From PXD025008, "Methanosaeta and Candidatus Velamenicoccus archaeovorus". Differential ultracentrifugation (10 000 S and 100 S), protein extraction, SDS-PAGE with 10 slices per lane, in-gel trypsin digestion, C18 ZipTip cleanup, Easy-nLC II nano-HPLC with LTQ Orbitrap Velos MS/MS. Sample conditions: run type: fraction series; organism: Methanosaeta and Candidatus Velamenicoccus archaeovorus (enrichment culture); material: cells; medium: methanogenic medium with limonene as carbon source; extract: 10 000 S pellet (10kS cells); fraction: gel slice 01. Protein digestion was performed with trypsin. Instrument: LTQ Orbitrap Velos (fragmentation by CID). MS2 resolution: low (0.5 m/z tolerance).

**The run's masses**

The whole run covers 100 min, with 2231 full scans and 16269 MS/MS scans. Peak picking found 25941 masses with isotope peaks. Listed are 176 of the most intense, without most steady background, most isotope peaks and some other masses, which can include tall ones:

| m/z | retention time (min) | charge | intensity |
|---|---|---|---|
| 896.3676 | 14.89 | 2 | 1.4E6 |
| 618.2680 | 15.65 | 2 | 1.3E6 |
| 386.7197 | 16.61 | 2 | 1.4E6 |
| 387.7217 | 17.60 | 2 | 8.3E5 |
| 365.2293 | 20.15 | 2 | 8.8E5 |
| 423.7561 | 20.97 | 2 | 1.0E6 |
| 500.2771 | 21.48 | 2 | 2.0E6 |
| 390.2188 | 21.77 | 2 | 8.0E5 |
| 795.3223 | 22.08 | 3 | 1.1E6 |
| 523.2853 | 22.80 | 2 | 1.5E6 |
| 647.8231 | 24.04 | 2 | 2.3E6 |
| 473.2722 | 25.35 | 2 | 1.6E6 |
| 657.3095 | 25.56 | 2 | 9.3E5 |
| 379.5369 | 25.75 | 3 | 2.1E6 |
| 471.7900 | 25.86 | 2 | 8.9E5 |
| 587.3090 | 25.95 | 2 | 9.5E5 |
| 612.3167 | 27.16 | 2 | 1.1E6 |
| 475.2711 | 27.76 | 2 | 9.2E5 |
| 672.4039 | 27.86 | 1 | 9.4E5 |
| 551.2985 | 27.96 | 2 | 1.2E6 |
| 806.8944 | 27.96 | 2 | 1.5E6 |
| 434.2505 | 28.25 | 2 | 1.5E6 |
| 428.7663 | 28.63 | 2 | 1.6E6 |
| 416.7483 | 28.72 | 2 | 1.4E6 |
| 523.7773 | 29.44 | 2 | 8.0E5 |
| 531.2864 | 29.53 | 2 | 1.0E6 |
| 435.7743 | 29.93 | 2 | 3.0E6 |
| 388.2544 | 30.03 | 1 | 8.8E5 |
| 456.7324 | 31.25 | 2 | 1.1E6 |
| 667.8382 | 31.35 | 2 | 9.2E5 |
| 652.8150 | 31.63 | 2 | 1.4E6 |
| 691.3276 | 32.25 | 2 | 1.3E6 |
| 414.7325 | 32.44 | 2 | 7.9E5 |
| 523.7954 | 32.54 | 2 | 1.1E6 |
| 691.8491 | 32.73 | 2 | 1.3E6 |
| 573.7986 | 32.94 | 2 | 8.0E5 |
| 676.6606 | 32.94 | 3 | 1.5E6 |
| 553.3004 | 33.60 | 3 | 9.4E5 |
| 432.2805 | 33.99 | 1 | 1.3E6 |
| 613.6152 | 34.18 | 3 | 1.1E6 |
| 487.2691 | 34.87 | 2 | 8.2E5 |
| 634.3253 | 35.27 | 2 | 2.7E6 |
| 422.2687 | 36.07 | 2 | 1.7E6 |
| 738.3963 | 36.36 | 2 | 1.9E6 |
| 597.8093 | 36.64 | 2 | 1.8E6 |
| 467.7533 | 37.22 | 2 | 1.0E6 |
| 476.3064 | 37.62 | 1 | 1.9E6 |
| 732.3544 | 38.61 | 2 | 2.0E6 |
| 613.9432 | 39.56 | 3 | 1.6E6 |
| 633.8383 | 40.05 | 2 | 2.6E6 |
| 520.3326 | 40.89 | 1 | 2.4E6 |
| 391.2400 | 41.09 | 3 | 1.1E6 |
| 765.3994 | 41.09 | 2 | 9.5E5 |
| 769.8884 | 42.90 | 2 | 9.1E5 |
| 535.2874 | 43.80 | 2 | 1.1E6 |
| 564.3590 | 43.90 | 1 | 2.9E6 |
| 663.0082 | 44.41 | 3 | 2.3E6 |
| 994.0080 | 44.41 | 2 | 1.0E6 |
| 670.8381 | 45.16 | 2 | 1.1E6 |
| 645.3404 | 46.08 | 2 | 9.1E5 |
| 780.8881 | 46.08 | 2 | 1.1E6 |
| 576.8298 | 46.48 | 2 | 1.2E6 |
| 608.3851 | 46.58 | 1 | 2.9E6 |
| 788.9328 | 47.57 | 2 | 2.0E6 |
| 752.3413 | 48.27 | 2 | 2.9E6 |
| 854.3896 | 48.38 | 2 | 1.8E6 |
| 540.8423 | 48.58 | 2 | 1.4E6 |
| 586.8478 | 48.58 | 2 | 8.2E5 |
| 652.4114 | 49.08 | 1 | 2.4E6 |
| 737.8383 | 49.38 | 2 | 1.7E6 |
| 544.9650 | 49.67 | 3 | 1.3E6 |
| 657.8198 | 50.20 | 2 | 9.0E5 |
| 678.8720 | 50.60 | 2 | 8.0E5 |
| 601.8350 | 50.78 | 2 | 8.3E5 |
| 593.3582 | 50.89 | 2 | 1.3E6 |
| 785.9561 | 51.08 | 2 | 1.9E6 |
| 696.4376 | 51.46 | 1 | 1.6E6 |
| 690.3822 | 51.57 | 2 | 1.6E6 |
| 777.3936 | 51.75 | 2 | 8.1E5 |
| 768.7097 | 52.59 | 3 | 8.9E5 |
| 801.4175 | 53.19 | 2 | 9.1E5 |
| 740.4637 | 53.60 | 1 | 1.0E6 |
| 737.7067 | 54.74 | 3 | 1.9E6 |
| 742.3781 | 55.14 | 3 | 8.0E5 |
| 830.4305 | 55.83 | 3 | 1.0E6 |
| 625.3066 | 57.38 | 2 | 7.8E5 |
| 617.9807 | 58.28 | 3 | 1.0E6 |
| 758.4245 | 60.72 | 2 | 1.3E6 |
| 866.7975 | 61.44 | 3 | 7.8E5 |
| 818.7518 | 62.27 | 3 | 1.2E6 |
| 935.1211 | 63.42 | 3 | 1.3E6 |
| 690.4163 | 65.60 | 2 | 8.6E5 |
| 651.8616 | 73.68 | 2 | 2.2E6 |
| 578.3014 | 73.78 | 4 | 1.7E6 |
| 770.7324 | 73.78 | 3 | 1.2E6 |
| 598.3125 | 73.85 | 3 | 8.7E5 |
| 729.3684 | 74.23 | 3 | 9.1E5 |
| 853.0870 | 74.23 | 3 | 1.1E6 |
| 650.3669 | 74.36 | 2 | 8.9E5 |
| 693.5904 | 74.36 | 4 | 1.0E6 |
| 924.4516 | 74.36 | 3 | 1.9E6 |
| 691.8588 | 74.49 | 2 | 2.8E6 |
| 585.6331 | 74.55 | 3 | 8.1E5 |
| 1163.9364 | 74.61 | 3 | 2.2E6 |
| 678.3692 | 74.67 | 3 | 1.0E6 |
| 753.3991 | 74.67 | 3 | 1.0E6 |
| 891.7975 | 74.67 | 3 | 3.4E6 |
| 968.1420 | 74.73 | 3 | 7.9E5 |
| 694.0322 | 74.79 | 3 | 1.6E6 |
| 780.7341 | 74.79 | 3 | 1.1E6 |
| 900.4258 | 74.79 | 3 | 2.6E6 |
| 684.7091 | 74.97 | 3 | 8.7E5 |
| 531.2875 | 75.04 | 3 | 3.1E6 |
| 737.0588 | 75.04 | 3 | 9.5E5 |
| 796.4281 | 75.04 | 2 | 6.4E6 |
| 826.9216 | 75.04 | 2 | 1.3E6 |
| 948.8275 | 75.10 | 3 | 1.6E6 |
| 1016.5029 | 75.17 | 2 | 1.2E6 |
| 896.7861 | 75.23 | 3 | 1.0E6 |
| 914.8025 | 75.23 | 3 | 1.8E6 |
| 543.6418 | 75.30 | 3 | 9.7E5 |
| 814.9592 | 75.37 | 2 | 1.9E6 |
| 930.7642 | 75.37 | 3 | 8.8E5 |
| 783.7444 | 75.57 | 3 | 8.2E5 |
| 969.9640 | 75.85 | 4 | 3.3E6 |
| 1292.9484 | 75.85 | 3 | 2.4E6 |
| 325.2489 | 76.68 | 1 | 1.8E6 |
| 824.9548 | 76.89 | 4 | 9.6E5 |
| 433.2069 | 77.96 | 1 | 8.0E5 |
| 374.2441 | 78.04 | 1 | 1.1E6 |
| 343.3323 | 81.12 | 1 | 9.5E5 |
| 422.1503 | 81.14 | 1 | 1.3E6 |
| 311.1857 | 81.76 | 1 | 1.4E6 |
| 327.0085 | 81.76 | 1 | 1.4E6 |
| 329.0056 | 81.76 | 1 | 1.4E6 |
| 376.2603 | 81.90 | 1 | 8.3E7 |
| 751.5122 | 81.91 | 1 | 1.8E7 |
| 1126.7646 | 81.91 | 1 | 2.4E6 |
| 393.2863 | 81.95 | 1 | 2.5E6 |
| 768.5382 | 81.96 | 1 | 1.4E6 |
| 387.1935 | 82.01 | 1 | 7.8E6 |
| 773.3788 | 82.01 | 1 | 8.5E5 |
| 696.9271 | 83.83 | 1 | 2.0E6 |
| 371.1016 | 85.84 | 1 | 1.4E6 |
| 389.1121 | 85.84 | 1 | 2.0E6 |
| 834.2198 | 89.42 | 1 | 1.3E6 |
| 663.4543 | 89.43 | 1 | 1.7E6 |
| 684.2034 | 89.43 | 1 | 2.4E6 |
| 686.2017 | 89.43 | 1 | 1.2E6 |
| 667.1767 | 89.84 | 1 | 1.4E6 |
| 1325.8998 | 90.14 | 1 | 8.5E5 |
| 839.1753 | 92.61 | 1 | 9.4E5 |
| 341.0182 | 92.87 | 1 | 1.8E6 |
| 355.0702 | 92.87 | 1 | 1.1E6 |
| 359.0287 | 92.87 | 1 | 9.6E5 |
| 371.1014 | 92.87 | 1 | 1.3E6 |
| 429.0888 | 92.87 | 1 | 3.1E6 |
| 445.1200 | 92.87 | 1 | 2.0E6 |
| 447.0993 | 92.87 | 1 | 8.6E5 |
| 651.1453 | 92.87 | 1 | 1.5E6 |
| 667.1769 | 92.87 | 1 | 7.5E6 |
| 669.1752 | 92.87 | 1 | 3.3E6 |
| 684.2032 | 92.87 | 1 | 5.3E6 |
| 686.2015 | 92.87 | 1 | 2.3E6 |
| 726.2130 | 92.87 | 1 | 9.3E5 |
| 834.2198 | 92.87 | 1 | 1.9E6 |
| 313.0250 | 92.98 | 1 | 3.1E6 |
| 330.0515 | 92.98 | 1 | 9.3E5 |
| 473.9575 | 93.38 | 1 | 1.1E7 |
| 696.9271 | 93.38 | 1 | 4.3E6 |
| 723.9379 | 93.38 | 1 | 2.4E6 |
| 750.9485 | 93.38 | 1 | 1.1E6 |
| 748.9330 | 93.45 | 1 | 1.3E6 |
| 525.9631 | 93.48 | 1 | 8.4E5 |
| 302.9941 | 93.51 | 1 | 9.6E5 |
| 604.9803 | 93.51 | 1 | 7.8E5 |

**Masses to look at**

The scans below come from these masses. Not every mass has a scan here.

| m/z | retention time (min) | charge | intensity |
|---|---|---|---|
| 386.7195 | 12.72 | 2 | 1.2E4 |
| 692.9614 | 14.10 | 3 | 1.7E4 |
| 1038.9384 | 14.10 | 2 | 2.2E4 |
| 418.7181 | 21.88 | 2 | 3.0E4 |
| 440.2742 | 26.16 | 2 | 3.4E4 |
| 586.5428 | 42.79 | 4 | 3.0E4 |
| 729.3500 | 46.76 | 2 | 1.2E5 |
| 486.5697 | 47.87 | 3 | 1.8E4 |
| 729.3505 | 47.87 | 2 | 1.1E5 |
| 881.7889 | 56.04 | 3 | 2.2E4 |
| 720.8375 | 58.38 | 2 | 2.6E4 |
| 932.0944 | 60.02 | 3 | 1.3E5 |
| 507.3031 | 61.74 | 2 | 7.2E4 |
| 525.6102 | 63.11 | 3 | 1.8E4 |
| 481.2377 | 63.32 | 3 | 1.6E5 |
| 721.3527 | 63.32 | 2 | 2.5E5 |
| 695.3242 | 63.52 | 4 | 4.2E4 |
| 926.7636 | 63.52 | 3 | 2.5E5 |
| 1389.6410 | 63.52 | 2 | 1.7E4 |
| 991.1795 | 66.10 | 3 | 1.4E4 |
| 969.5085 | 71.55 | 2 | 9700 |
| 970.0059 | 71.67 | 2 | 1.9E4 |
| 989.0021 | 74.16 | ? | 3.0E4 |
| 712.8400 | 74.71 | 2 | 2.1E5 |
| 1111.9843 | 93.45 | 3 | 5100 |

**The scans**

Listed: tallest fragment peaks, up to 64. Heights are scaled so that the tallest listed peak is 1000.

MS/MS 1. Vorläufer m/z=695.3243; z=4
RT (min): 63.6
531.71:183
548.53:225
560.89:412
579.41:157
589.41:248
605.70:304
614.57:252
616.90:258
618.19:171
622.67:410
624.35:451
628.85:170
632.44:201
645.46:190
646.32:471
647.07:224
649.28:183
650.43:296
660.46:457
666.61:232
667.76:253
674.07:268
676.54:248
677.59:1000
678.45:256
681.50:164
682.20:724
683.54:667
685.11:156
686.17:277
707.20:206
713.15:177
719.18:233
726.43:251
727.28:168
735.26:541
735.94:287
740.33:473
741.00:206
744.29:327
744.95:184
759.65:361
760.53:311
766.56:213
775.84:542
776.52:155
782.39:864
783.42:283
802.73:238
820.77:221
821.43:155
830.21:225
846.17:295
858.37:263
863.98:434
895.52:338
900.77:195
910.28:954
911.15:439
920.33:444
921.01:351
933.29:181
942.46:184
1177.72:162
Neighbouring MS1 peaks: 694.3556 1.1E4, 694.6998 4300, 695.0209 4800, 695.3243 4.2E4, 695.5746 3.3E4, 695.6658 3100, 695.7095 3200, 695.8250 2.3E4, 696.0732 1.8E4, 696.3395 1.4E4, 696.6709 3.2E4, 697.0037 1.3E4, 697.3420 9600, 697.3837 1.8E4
Sequence: MSTYMLAEETAATSGNPQLSAWQYK (prob. 90%)
Peak identities: 624.35 (y4), 782.39 (y6), 895.52 (y7), 740.33 (y13(2+)), 775.84 (y14(2+)), 650.43 (b12(2+)), 744.29 (b14(2+)), 830.21 (b16(2+)), 942.46 (b18(2+)), 783.42 (y6 isotope)

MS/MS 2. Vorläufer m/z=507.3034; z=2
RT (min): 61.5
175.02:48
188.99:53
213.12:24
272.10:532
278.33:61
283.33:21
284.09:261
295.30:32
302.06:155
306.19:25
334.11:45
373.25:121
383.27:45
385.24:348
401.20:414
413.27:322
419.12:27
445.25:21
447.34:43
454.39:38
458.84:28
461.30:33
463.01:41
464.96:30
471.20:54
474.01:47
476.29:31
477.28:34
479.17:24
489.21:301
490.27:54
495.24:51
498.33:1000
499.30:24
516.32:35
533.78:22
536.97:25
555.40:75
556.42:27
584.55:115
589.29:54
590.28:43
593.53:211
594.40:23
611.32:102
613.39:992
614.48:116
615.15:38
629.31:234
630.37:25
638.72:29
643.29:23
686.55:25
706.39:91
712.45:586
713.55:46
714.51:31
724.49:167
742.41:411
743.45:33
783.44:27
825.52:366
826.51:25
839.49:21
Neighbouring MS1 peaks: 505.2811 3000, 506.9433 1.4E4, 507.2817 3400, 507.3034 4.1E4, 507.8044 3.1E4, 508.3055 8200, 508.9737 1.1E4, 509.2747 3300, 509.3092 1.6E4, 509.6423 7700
Sequence: STLVDLIPR (prob. 99%)
Peak identities: 175.02 (y1), 272.10 (y2), 385.24 (y3), 613.39 (y5), 712.45 (y6), 825.52 (y7), 413.27 (y7(2+)), 188.99 (b2), 302.06 (b3), 401.20 (b4), 516.32 (b5), 629.31 (b6), 742.41 (b7), 839.49 (b8), 284.09 (b3-H2O), 383.27 (b4-H2O), 611.32 (b6-H2O), 724.49 (b7-H2O), 373.25 (a4), 614.48 (y5 isotope), 630.37 (b6 isotope), 713.55 (y6 isotope), 743.45 (b7 isotope), 826.51 (y7 isotope)

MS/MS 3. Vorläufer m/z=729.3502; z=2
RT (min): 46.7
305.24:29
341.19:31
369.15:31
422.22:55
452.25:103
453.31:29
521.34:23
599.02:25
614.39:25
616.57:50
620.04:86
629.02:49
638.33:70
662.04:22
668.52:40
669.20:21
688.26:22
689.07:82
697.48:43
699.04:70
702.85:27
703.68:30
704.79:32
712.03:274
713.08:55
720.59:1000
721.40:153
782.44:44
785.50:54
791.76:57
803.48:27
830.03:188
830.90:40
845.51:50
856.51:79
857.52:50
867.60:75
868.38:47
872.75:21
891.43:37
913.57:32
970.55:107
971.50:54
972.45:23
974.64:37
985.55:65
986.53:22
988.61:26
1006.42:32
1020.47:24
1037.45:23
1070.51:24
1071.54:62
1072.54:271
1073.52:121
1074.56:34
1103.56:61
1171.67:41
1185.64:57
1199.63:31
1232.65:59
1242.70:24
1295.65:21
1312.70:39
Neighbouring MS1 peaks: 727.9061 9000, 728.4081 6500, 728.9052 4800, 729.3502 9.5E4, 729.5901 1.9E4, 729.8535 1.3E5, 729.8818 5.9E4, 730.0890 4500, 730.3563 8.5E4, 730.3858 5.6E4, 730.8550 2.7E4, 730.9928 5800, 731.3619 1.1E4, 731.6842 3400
Sequence: QSAVSEAM[Oxidation]SVFTGK (prob. 99%)
Peak identities: 305.24 (y3), 452.25 (y4), 638.33 (y6), 785.50 (y7), 856.51 (y8), 985.55 (y9), 1072.54 (y10), 1171.67 (y11), 1242.70 (y12), 1006.42 (b10), 1312.70 (y13-NH3), 369.15 (b4-NH3), 803.48 (b8-NH3), 720.59 (p-H2O(2+)), 453.31 (y4 isotope), 857.52 (y8 isotope), 986.53 (y9 isotope), 1073.52 (y10 isotope)

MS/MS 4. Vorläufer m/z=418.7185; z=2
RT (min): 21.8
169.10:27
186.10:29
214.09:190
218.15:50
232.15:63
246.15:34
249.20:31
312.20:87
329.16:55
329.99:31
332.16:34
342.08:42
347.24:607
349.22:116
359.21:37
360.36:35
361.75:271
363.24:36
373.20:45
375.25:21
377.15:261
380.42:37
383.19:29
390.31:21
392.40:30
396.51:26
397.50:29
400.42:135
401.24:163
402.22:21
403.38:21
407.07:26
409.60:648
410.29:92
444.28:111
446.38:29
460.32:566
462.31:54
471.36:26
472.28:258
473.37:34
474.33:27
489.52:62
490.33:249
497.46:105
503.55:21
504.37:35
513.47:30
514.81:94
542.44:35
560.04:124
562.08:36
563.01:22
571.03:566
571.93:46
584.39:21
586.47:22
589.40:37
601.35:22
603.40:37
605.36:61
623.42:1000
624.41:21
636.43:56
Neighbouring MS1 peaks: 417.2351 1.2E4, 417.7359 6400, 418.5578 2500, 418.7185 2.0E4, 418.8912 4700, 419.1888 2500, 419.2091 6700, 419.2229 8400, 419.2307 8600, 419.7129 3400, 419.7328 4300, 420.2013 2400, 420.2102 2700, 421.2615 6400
Sequence: GGVYIDGR (prob. 90%)
Peak identities: 232.15 (y2), 347.24 (y3), 460.32 (y4), 623.42 (y5), 312.20 (y5(2+)), 361.75 (y6(2+)), 214.09 (b3), 377.15 (b4), 490.33 (b5), 359.21 (b4-H2O), 472.28 (b5-H2O), 349.22 (a4), 409.60 (p-H2O(2+)), 473.37 (b5-H2O isotope), 624.41 (y5 isotope)

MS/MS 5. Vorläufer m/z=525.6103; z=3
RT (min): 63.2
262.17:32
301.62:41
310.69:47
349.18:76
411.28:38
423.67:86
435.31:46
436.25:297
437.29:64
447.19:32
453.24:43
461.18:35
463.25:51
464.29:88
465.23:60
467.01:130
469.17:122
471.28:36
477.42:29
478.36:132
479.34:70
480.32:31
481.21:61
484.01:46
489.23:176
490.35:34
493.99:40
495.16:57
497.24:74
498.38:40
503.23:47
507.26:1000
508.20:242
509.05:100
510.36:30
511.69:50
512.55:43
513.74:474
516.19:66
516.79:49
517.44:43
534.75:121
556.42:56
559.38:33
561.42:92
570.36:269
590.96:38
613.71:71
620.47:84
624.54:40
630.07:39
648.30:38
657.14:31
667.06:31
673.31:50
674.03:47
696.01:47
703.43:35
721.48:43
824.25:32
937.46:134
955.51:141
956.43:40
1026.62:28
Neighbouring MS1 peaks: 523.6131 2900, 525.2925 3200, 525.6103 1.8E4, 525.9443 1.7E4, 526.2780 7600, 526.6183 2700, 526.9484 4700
Sequence: EIDHLISFIASSSR (prob. 99%)
Peak identities: 262.17 (y2), 349.18 (y3), 436.25 (y4), 507.26 (y5), 620.47 (y6), 667.06 (y12(2+)), 495.16 (b4), 721.48 (b6), 955.51 (b8), 478.36 (b8(2+)), 534.75 (b9(2+)), 570.36 (b10(2+)), 489.23 (y5-H2O), 703.43 (b6-H2O), 937.46 (b8-H2O), 469.17 (b8-H2O(2+)), 561.42 (b10-H2O(2+)), 437.29 (y4 isotope), 490.35 (y5-H2O isotope), 508.20 (y5 isotope), 956.43 (b8 isotope)

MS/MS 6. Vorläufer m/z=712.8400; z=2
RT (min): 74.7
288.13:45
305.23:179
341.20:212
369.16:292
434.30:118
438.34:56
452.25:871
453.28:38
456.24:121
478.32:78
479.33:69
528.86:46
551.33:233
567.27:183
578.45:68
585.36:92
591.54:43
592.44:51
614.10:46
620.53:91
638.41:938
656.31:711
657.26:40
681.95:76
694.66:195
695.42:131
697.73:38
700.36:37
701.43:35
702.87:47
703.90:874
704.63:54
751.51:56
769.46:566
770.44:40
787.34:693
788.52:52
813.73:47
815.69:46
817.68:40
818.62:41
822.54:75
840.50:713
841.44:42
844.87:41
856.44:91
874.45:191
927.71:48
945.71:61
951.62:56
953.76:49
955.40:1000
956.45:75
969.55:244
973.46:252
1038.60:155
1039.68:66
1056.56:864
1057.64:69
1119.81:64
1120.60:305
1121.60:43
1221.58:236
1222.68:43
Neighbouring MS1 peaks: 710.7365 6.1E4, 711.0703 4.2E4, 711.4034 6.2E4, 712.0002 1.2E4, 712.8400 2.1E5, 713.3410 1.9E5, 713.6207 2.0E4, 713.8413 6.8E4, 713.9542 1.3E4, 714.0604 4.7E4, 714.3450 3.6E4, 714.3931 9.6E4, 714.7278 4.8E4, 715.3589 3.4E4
Relative to scan 3, this peptide measures about 33.02 Da lighter. The peaks in common include scan 3's y3, y4 and y6. Moved by the same mass: scan 3's b10 to 973.46.
Sequence: [Gln->pyro-Glu]-QSAVSEAMSVFTGK (prob. 99%)
Peak identities: 305.23 (y3), 452.25 (y4), 551.33 (y5), 638.41 (y6), 769.46 (y7), 840.50 (y8), 969.55 (y9), 1056.56 (y10), 528.86 (y10(2+)), 578.45 (y11(2+)), 369.16 (b4), 456.24 (b5), 585.36 (b6), 656.31 (b7), 787.34 (b8), 874.45 (b9), 973.46 (b10), 1120.60 (b11), 1221.58 (b12), 288.13 (y3-NH3), 434.30 (y4-H2O), 751.51 (y7-H2O), 822.54 (y8-H2O), 1038.60 (y10-H2O), 438.34 (b5-H2O), 567.27 (b6-H2O), 856.44 (b9-H2O), 955.40 (b10-H2O), 341.20 (a4), 703.90 (p-H2O(2+)), 453.28 (y4 isotope), 657.26 (b7 isotope), 788.52 (b8 isotope), 841.44 (y8 isotope), 1039.68 (y10-H2O isotope), 1057.64 (y10 isotope), 1121.60 (b11 isotope), 1222.68 (b12 isotope)

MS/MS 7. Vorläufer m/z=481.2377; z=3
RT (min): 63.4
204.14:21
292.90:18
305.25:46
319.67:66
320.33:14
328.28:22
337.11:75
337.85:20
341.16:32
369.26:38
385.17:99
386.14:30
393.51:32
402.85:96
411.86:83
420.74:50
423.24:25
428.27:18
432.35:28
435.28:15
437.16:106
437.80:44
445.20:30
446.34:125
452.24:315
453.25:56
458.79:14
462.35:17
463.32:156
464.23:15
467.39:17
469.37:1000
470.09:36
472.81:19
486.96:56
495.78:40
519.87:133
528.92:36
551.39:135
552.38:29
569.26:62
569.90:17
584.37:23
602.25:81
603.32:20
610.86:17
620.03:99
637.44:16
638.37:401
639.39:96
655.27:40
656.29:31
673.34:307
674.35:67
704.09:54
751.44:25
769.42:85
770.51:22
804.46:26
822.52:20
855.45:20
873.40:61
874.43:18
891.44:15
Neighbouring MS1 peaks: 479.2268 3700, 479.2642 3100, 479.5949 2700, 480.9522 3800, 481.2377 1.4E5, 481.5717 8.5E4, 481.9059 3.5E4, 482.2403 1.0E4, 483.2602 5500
Against scan 3, this peptide measures about 15.99 Da lighter. The peaks in common include that scan's y3, y4 and y6. Moved by the same mass: scan 3's y7 to 769.42.
Sequence: QSAVSEAMSVFTGK (prob. 99%)
Peak identities: 204.14 (y2), 305.25 (y3), 452.24 (y4), 551.39 (y5), 638.37 (y6), 319.67 (y6(2+)), 769.42 (y7), 385.17 (y7(2+)), 420.74 (y8(2+)), 528.92 (y10(2+)), 602.25 (b6), 673.34 (b7), 804.46 (b8), 402.85 (b8(2+)), 891.44 (b9), 446.34 (b9(2+)), 495.78 (b10(2+)), 620.03 (b12(2+)), 751.44 (y7-H2O), 411.86 (y8-H2O(2+)), 519.87 (y10-H2O(2+)), 369.26 (b4-NH3), 584.37 (b6-H2O), 873.40 (b9-H2O), 437.16 (b9-H2O(2+)), 453.25 (y4 isotope), 552.38 (y5 isotope), 603.32 (b6 isotope), 639.39 (y6 isotope), 674.35 (b7 isotope), 770.51 (y7 isotope), 874.43 (b9-H2O isotope)

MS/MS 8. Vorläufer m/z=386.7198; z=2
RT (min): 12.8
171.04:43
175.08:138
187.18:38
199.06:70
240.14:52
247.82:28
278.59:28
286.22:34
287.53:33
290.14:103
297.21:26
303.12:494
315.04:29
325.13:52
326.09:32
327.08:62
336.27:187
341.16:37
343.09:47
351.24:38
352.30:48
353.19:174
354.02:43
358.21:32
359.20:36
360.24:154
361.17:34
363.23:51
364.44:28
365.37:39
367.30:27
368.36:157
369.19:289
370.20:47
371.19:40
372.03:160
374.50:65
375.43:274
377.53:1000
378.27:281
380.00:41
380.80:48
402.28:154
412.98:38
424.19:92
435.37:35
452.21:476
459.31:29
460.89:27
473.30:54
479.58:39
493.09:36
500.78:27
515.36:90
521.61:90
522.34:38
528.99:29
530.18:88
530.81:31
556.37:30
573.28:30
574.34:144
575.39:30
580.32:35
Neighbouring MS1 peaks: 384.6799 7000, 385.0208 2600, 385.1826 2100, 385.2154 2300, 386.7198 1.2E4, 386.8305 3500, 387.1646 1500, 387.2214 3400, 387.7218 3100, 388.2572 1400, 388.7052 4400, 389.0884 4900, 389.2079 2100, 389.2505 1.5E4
Sequence: unassigned

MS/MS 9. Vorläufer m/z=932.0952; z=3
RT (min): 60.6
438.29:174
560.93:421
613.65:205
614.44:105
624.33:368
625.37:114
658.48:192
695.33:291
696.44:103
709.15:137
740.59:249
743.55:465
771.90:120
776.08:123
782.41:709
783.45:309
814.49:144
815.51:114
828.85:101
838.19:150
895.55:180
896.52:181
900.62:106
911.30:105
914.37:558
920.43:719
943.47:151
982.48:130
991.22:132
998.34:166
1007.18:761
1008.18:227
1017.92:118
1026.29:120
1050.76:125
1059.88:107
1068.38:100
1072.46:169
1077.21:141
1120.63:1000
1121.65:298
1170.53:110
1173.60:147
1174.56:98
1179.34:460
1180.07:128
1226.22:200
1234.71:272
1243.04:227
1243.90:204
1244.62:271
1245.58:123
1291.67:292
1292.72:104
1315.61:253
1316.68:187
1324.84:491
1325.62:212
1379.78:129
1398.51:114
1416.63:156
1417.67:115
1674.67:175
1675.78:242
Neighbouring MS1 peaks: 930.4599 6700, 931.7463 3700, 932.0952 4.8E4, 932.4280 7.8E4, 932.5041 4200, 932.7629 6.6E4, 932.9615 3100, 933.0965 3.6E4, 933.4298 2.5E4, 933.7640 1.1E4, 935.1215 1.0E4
Compared with scan 1, the neutral mass is about 16.00 Da heavier. Shared peaks include scan 1's y4, y6, y7, y13(2+) and y14(2+). Moved by the same mass, divided by the ion's charge: scan 1's b12(2+) to 658.48, b16(2+) to 838.19.
Sequence: MSTYM[Oxidation]LAEETAATSGNPQLSAWQYK (prob. 55%); alternatively M[Oxidation]STYMLAEETAATSGNPQLSAWQYK (prob. 45%)
Peak identities, assuming the first: 438.29 (y3), 624.33 (y4), 695.33 (y5), 782.41 (y6), 895.55 (y7), 1120.63 (y9), 560.93 (y9(2+)), 1234.71 (y10), 1291.67 (y11), 740.59 (y13(2+)), 776.08 (y14(2+)), 991.22 (y18(2+)), 814.49 (b7), 943.47 (b8), 1072.46 (b9), 1173.60 (b10), 1244.62 (b11), 1315.61 (b12), 658.48 (b12(2+)), 1416.63 (b13), 709.15 (b13(2+)), 1674.67 (b16), 838.19 (b16(2+)), 1007.18 (b19(2+)), 1050.76 (b20(2+)), 1179.34 (b22(2+)), 1243.04 (b23(2+)), 1324.84 (b24(2+)), 771.90 (b15-H2O(2+)), 828.85 (b16-H2O(2+)), 1077.21 (b21-H2O(2+)), 743.55 (b14-H2O(2+) or b6), 625.37 (y4 isotope), 696.44 (y5 isotope), 783.45 (y6 isotope), 1121.65 (y9 isotope), 1174.56 (b10 isotope), 1245.58 (b11 isotope), 1292.72 (y11 isotope), 1316.68 (b12 isotope), 1417.67 (b13 isotope)

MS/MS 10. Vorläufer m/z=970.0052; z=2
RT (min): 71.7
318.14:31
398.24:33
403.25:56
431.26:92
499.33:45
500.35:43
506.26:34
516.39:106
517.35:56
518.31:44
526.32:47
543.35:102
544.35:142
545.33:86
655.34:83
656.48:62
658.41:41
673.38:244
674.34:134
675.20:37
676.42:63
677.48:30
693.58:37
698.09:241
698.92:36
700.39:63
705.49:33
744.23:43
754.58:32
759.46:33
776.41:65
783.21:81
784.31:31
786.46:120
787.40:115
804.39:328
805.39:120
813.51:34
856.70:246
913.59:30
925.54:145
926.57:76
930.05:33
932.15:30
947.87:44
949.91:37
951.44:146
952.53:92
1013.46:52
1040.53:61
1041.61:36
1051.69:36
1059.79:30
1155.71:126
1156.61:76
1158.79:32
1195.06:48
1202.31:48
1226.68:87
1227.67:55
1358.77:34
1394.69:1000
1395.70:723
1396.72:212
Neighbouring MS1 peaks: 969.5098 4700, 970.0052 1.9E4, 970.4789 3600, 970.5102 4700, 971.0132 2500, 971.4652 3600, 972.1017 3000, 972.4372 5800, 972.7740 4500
Sequence: ILFGLPAADDPTFYGNVK picked at isotope +1 (prob. 90%)
Peak identities: 925.54 (y8), 1040.53 (y9), 1155.71 (y10), 1226.68 (y11), 1394.69 (y13), 698.09 (y13(2+)), 754.58 (y14(2+)), 783.21 (y15(2+)), 856.70 (y16(2+)), 431.26 (b4), 544.35 (b5), 1013.46 (b10), 1358.77 (b13), 526.32 (b5-H2O), 403.25 (a4), 516.39 (a5), 926.57 (y8 isotope), 1041.61 (y9 isotope), 1156.61 (y10 isotope), 1227.67 (y11 isotope), 1395.70 (y13 isotope)

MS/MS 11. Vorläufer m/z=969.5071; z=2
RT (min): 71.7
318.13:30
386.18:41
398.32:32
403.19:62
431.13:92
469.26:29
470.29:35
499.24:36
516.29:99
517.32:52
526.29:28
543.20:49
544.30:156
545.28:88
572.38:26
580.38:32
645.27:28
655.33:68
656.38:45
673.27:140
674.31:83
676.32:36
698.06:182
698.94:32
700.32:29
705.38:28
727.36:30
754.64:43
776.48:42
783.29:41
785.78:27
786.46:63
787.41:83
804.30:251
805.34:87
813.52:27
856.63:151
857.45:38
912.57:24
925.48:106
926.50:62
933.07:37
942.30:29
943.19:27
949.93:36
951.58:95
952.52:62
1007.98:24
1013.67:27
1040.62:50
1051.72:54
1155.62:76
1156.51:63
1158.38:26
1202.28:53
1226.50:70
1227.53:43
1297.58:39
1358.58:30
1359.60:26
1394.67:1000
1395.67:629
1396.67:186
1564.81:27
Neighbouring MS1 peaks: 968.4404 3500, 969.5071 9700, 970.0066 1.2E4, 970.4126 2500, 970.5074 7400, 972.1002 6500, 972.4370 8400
Sequence: ILFGLPAADDPTFYGNVK (prob. 99%)
Peak identities: 580.38 (y5), 727.36 (y6), 925.48 (y8), 1040.62 (y9), 1155.62 (y10), 1226.50 (y11), 1297.58 (y12), 1394.67 (y13), 698.06 (y13(2+)), 1564.81 (y15), 856.63 (y16(2+)), 431.13 (b4), 544.30 (b5), 1358.58 (b13), 526.29 (b5-H2O), 403.19 (a4), 516.29 (a5), 926.50 (y8 isotope), 1156.51 (y10 isotope), 1227.53 (y11 isotope), 1359.60 (b13 isotope), 1395.67 (y13 isotope)

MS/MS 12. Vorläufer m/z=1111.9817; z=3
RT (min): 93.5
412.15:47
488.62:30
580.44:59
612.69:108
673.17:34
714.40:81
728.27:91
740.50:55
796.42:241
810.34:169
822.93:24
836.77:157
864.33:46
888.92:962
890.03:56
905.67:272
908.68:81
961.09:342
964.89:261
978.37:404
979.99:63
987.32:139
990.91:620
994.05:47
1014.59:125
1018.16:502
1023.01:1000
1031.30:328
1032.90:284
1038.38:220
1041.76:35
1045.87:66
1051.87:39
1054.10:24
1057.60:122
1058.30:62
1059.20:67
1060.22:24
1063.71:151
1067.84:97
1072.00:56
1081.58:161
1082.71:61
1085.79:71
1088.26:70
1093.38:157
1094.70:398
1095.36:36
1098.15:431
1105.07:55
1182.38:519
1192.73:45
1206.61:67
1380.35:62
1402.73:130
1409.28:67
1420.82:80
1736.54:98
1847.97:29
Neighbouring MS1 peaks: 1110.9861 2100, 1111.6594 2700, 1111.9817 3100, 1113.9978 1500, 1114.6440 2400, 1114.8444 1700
Sequence: none found

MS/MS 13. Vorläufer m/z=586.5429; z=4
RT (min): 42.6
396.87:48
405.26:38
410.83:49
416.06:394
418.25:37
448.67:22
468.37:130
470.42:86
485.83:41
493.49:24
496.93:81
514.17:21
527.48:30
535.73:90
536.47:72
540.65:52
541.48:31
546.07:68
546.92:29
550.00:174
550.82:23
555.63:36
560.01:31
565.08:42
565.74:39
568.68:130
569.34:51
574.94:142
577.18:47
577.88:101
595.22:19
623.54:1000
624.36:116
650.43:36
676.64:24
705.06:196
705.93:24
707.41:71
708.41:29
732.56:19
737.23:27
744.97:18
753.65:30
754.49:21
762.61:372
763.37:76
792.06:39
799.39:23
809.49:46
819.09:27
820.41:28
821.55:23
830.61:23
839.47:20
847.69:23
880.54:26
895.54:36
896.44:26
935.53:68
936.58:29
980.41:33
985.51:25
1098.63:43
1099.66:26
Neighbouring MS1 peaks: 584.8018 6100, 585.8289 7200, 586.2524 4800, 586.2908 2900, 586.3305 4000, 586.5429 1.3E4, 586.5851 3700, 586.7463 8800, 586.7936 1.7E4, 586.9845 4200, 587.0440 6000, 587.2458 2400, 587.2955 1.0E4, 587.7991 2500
Sequence: IAHSVAAGLDYPGVGPEHAYYR (prob. 90%)
Peak identities: 496.93 (y8(2+)), 574.94 (y10(2+)), 623.54 (y11(2+)), 416.06 (y11(3+)), 470.42 (y12(3+)), 762.61 (y13(2+)), 819.09 (y14(2+)), 650.43 (b7), 707.41 (b8), 1098.63 (b11), 550.00 (b11(2+)), 468.37 (b10(2+) or y7(2+)), 705.06 (y12(2+) or b15(2+)), 708.41 (b8 isotope), 1099.66 (b11 isotope)

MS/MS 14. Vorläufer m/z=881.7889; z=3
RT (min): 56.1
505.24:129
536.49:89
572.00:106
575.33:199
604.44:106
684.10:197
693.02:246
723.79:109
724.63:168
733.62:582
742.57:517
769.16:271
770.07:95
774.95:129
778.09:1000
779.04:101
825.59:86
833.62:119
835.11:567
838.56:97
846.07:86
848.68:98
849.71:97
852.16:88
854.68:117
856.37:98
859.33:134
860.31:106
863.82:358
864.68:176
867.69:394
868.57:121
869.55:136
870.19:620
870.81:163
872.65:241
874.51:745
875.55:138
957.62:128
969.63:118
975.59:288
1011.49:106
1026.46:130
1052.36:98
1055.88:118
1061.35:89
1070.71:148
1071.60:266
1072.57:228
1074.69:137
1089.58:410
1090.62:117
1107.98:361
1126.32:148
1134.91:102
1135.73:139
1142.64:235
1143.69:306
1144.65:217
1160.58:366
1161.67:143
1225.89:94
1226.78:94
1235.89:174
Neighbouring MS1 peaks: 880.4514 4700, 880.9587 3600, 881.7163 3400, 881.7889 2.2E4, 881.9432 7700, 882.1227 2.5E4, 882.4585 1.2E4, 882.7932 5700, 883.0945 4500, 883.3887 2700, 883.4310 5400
Sequence: NRPPSPAIYTWTVANTPSDTVSLR (prob. 90%)
Peak identities: 575.33 (y5), 874.51 (y8), 975.59 (y9), 1089.58 (y10), 1160.58 (y11), 693.02 (b12(2+)), 742.57 (b13(2+)), 778.09 (b14(2+)), 835.11 (b15(2+)), 1071.60 (y10-H2O), 1142.64 (y11-H2O), 733.62 (b13-H2O(2+)), 875.55 (y8 isotope), 1090.62 (y10 isotope), 1161.67 (y11 isotope)

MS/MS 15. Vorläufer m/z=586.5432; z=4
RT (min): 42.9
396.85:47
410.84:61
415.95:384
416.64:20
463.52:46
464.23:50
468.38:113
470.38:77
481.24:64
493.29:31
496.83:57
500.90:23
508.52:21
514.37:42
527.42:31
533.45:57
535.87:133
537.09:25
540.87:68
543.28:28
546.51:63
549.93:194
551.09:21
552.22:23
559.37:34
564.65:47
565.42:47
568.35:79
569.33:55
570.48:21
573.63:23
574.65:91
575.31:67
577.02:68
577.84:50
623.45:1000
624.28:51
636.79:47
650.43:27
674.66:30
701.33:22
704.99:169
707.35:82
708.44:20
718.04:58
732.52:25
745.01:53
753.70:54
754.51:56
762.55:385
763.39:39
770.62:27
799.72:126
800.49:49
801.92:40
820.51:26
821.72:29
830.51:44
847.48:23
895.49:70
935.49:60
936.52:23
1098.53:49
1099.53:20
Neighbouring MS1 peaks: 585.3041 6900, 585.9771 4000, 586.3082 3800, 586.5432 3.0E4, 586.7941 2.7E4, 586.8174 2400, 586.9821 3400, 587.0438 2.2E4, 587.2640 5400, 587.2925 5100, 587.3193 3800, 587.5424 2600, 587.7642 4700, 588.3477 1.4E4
The same precursor as scan 13 and at about the same time. Recurring here: scan 13's b7, b8, b11, b11(2+), y10(2+), y11(2+), y11(3+) and y13(2+).
Sequence: IAHSVAAGLDYPGVGPEHAYYR (prob. 99%)
Peak identities: 574.65 (y10(2+)), 623.45 (y11(2+)), 415.95 (y11(3+)), 762.55 (y13(2+)), 650.43 (b7), 707.35 (b8), 820.51 (b9), 1098.53 (b11), 549.93 (b11(2+)), 468.38 (b10(2+) or y7(2+)), 704.99 (y12(2+) or b15(2+)), 708.44 (b8 isotope), 1099.53 (b11 isotope)

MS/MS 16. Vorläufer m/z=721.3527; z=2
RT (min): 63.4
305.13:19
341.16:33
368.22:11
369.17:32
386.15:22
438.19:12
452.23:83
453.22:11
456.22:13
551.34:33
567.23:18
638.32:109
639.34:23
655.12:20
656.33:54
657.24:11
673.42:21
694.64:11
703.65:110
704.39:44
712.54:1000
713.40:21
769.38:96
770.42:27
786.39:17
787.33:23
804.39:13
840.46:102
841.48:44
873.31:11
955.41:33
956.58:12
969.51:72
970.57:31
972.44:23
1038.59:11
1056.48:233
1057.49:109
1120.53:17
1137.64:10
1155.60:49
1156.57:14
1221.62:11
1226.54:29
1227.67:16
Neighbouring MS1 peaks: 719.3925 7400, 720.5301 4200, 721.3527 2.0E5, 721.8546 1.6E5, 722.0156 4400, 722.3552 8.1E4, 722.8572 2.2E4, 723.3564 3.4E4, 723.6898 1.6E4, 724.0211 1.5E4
Same neutral mass as scan 7, at another charge and at about the same time. The peaks in common include that scan's b7, b8, y3, y4, y5, y6 and y7.
Sequence: QSAVSEAMSVFTGK (prob. 99%)
Peak identities: 305.13 (y3), 452.23 (y4), 551.34 (y5), 638.32 (y6), 769.38 (y7), 840.46 (y8), 969.51 (y9), 1056.48 (y10), 1155.60 (y11), 1226.54 (y12), 386.15 (b4), 673.42 (b7), 804.39 (b8), 368.22 (b4-H2O), 369.17 (b4-NH3), 456.22 (b5-NH3), 656.33 (b7-NH3), 786.39 (b8-H2O), 787.33 (b8-NH3), 972.44 (b10-H2O), 712.54 (p-H2O(2+)), 453.22 (y4 isotope), 639.34 (y6 isotope), 657.24 (b7-NH3 isotope), 770.42 (y7 isotope), 841.48 (y8 isotope), 970.57 (y9 isotope), 1057.49 (y10 isotope), 1156.57 (y11 isotope), 1227.67 (y12 isotope)

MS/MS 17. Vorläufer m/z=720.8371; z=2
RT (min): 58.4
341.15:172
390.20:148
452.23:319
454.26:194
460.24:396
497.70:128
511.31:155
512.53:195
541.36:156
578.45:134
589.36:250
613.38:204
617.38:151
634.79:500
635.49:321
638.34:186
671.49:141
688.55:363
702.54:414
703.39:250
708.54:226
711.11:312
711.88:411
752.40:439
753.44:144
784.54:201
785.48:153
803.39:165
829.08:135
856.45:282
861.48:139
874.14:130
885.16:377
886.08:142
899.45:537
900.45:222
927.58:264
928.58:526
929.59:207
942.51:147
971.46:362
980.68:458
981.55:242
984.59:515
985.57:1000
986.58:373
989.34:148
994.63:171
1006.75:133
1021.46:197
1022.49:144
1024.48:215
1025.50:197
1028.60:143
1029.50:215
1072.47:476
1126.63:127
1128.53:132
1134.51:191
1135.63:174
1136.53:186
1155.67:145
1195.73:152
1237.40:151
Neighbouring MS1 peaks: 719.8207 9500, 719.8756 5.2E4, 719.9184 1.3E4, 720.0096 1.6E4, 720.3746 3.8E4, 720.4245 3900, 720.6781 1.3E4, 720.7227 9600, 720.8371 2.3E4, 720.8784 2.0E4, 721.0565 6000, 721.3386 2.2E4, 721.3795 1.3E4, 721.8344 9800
Compared with scan 6, the neutral mass is about 15.99 Da heavier. Recurring here: that scan's y4 and y6. Moved by the same mass: that scan's b8 to 803.39, b10 to 989.34, b11 to 1136.53, b12 to 1237.40, y8 to 856.45.
Sequence: [Gln->pyro-Glu]-QSAVSEAM[Oxidation]SVFTGK (prob. 99%)
Peak identities: 452.23 (y4), 638.34 (y6), 856.45 (y8), 985.57 (y9), 1072.47 (y10), 803.39 (b8), 989.34 (b10), 1136.53 (b11), 1237.40 (b12), 971.46 (b10-H2O), 341.15 (a4), 711.88 (p-H2O(2+)), 986.58 (y9 isotope)

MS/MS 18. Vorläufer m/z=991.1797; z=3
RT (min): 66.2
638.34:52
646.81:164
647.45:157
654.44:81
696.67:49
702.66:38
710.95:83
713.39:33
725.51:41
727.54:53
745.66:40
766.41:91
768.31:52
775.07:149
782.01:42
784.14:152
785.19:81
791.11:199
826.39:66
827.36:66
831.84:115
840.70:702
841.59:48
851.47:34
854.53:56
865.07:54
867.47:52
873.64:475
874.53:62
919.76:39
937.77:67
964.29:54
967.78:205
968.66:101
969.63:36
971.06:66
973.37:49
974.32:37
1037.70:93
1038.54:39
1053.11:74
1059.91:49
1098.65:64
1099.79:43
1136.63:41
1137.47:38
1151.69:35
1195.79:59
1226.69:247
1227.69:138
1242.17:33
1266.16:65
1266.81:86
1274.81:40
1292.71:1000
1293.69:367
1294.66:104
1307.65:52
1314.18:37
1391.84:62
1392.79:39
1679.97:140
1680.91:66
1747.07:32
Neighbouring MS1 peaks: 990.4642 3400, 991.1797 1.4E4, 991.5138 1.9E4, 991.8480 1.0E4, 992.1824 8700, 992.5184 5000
Sequence: GQYGHVVLIMQPQEVPGTGITFEETLK (prob. 90%)
Peak identities: 766.41 (y6), 867.47 (y7), 1037.70 (y9), 1195.79 (y11), 1292.71 (y12), 646.81 (y12(2+)), 1391.84 (y13), 696.67 (y13(2+)), 873.64 (y16(2+)), 937.77 (y17(2+)), 1059.91 (y19(2+)), 854.53 (b8), 1098.65 (b10), 1226.69 (b11), 791.11 (b14(2+)), 1679.97 (b15), 840.70 (b15(2+)), 1053.11 (b20(2+)), 831.84 (b15-H2O(2+) or b15-NH3(2+)), 967.78 (b9 or b18(2+)), 1038.54 (y9 isotope), 1099.79 (b10 isotope), 1227.69 (b11 isotope), 1293.69 (y12 isotope), 1392.79 (y13 isotope), 1680.91 (b15 isotope)

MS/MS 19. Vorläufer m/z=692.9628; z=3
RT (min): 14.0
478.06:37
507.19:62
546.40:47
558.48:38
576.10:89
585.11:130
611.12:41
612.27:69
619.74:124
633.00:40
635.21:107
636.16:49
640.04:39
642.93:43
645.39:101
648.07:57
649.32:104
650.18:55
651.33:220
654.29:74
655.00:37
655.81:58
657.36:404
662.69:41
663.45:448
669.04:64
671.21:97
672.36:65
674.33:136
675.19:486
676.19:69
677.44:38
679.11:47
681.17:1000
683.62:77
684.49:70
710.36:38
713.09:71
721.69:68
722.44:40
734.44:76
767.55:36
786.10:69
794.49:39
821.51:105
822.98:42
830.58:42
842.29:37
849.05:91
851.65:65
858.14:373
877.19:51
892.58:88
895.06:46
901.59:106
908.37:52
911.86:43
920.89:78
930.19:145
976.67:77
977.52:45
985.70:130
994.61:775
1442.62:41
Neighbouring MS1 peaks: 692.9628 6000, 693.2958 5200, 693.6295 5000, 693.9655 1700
Sequence: GGSSSGGGYGSGGGGSSSVKGSSGEA (prob. 99%)
Peak identities: 507.19 (y6), 635.21 (y7), 734.44 (y8), 821.51 (y9), 908.37 (y10), 612.27 (y15(2+)), 655.81 (y16(2+)), 794.49 (y19(2+)), 822.98 (y20(2+)), 851.65 (y21(2+)), 895.06 (y22(2+)), 710.36 (b9), 585.11 (b16(2+)), 1442.62 (b19), 858.14 (b22(2+)), 901.59 (b23(2+)), 930.19 (b24(2+)), 994.61 (b25(2+)), 619.74 (b17-H2O(2+)), 663.45 (b18-H2O(2+)), 849.05 (b22-H2O(2+)), 892.58 (b23-H2O(2+)), 985.70 (b25-H2O(2+)), 636.16 (y7 isotope)

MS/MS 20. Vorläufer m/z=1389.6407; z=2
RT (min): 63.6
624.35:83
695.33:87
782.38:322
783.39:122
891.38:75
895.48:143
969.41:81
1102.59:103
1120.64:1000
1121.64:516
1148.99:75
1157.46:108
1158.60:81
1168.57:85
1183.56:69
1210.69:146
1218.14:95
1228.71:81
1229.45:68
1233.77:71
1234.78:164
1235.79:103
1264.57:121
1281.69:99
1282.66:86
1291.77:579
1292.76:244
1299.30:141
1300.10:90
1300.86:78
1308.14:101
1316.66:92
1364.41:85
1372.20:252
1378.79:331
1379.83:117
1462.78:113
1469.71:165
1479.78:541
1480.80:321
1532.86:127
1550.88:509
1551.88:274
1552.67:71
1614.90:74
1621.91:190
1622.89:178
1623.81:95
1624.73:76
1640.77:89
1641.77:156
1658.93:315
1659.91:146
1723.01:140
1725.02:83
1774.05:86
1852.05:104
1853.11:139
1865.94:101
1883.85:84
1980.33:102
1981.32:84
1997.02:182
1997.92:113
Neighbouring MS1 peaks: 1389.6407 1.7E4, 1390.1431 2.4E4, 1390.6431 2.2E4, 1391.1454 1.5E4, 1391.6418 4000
Same neutral mass as scan 1, at another charge and at about the same time. Recurring here: that scan's y4, y6 and y7.
Sequence: MSTYMLAEETAATSGNPQLSAWQYK (prob. 99%)
Peak identities: 624.35 (y4), 695.33 (y5), 782.38 (y6), 895.48 (y7), 1120.64 (y9), 1234.78 (y10), 1291.77 (y11), 1378.79 (y12), 1479.78 (y13), 1550.88 (y14), 1621.91 (y15), 1723.01 (y16), 1852.05 (y17), 1148.99 (y21(2+)), 1157.46 (b10), 1228.71 (b11), 1658.93 (b16), 1883.85 (b18), 1997.02 (b19), 1102.59 (y9-H2O), 1462.78 (y13-NH3), 1532.86 (y14-H2O), 1210.69 (b11-H2O), 1281.69 (b12-H2O), 1469.71 (b14-H2O), 1640.77 (b16-H2O), 1641.77 (b16-NH3), 1865.94 (b18-H2O), 783.39 (y6 isotope), 1121.64 (y9 isotope), 1158.60 (b10 isotope), 1235.79 (y10 isotope), 1282.66 (b12-H2O isotope), 1292.76 (y11 isotope), 1379.83 (y12 isotope), 1480.80 (y13 isotope), 1551.88 (y14 isotope), 1622.89 (y15 isotope), 1659.91 (b16 isotope), 1853.11 (y17 isotope), 1997.92 (b19 isotope)

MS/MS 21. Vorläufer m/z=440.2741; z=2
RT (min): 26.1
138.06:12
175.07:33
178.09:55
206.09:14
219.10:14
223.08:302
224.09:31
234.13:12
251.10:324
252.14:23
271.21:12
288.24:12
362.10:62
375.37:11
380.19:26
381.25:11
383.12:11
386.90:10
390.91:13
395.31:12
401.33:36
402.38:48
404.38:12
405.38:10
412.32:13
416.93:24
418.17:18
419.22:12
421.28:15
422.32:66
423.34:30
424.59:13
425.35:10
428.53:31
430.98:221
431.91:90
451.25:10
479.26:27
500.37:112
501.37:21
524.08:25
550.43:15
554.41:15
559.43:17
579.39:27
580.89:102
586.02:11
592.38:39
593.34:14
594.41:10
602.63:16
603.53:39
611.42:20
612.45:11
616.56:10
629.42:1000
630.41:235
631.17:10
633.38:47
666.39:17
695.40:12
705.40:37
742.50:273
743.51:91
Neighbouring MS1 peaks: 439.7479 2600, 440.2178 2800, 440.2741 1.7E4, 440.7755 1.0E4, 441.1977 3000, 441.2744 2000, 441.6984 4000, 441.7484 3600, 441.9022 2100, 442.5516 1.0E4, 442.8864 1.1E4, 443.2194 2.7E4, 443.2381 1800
Sequence: HIEVIIR (prob. 99%)
Peak identities: 175.07 (y1), 401.33 (y3), 500.37 (y4), 629.42 (y5), 742.50 (y6), 251.10 (b2), 380.19 (b3), 479.26 (b4), 592.38 (b5), 705.40 (b6), 611.42 (y5-H2O), 362.10 (b3-H2O), 223.08 (a2), 430.98 (p-H2O(2+)), 501.37 (y4 isotope), 593.34 (b5 isotope), 630.41 (y5 isotope), 743.51 (y6 isotope)

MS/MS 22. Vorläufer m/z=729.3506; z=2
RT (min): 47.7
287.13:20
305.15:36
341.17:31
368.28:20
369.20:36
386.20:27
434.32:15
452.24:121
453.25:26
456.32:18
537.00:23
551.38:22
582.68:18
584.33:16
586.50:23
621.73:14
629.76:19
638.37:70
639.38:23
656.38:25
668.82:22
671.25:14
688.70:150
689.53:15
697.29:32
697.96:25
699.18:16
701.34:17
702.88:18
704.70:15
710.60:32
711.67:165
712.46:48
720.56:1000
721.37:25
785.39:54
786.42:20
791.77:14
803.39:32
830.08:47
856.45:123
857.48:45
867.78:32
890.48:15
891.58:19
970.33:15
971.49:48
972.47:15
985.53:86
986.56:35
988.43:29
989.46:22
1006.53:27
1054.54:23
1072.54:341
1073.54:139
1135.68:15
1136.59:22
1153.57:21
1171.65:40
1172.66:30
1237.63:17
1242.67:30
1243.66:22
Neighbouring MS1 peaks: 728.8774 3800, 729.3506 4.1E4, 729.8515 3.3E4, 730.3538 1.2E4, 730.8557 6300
The same precursor as scan 3. The peaks in common include that scan's y4, y6, y7, y8, y9, y10, y11 and y12.
Sequence: QSAVSEAM[Oxidation]SVFTGK (prob. 99%)
Peak identities: 305.15 (y3), 452.24 (y4), 551.38 (y5), 638.37 (y6), 785.39 (y7), 856.45 (y8), 985.53 (y9), 1072.54 (y10), 1171.65 (y11), 586.50 (y11(2+)), 1242.67 (y12), 386.20 (b4), 1006.53 (b10), 1054.54 (y10-H2O), 368.28 (b4-H2O), 369.20 (b4-NH3), 584.33 (b6-H2O), 803.39 (b8-NH3), 988.43 (b10-H2O), 1136.59 (b11-NH3), 720.56 (p-H2O(2+)), 453.25 (y4 isotope), 639.38 (y6 isotope), 786.42 (y7 isotope), 857.48 (y8 isotope), 986.56 (y9 isotope), 1073.54 (y10 isotope), 1172.66 (y11 isotope), 1243.66 (y12 isotope)

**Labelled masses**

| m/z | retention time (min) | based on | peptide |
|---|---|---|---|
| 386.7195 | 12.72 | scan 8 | not assigned |
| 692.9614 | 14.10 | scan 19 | GGSSSGGGYGSGGGGSSSVKGSSGEA |
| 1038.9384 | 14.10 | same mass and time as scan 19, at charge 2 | GGSSSGGGYGSGGGGSSSVKGSSGEA |
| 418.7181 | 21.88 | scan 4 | GGVYIDGR |
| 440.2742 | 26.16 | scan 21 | HIEVIIR |
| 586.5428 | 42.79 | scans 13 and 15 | IAHSVAAGLDYPGVGPEHAYYR |
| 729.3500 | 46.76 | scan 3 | QSAVSEAM[Oxidation]SVFTGK |
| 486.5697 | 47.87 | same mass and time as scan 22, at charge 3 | QSAVSEAM[Oxidation]SVFTGK |
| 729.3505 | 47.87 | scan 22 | QSAVSEAM[Oxidation]SVFTGK |
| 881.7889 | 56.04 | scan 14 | NRPPSPAIYTWTVANTPSDTVSLR |
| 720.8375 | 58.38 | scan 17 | [Gln->pyro-Glu]-QSAVSEAM[Oxidation]SVFTGK |
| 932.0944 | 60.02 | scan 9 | MSTYM[Oxidation]LAEETAATSGNPQLSAWQYK (site uncertain) |
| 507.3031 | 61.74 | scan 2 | STLVDLIPR |
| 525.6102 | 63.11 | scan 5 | EIDHLISFIASSSR |
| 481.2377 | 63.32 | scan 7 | QSAVSEAMSVFTGK |
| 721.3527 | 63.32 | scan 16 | QSAVSEAMSVFTGK |
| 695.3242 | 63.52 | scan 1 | MSTYMLAEETAATSGNPQLSAWQYK |
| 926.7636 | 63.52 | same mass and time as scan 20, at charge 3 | MSTYMLAEETAATSGNPQLSAWQYK |
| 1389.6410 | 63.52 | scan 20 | MSTYMLAEETAATSGNPQLSAWQYK |
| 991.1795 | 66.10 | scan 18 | GQYGHVVLIMQPQEVPGTGITFEETLK |
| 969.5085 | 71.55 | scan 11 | ILFGLPAADDPTFYGNVK |
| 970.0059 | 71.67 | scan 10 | ILFGLPAADDPTFYGNVK picked at isotope +1 |
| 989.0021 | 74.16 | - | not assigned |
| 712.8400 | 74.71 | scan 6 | [Gln->pyro-Glu]-QSAVSEAMSVFTGK |
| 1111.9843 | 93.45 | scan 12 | not assigned |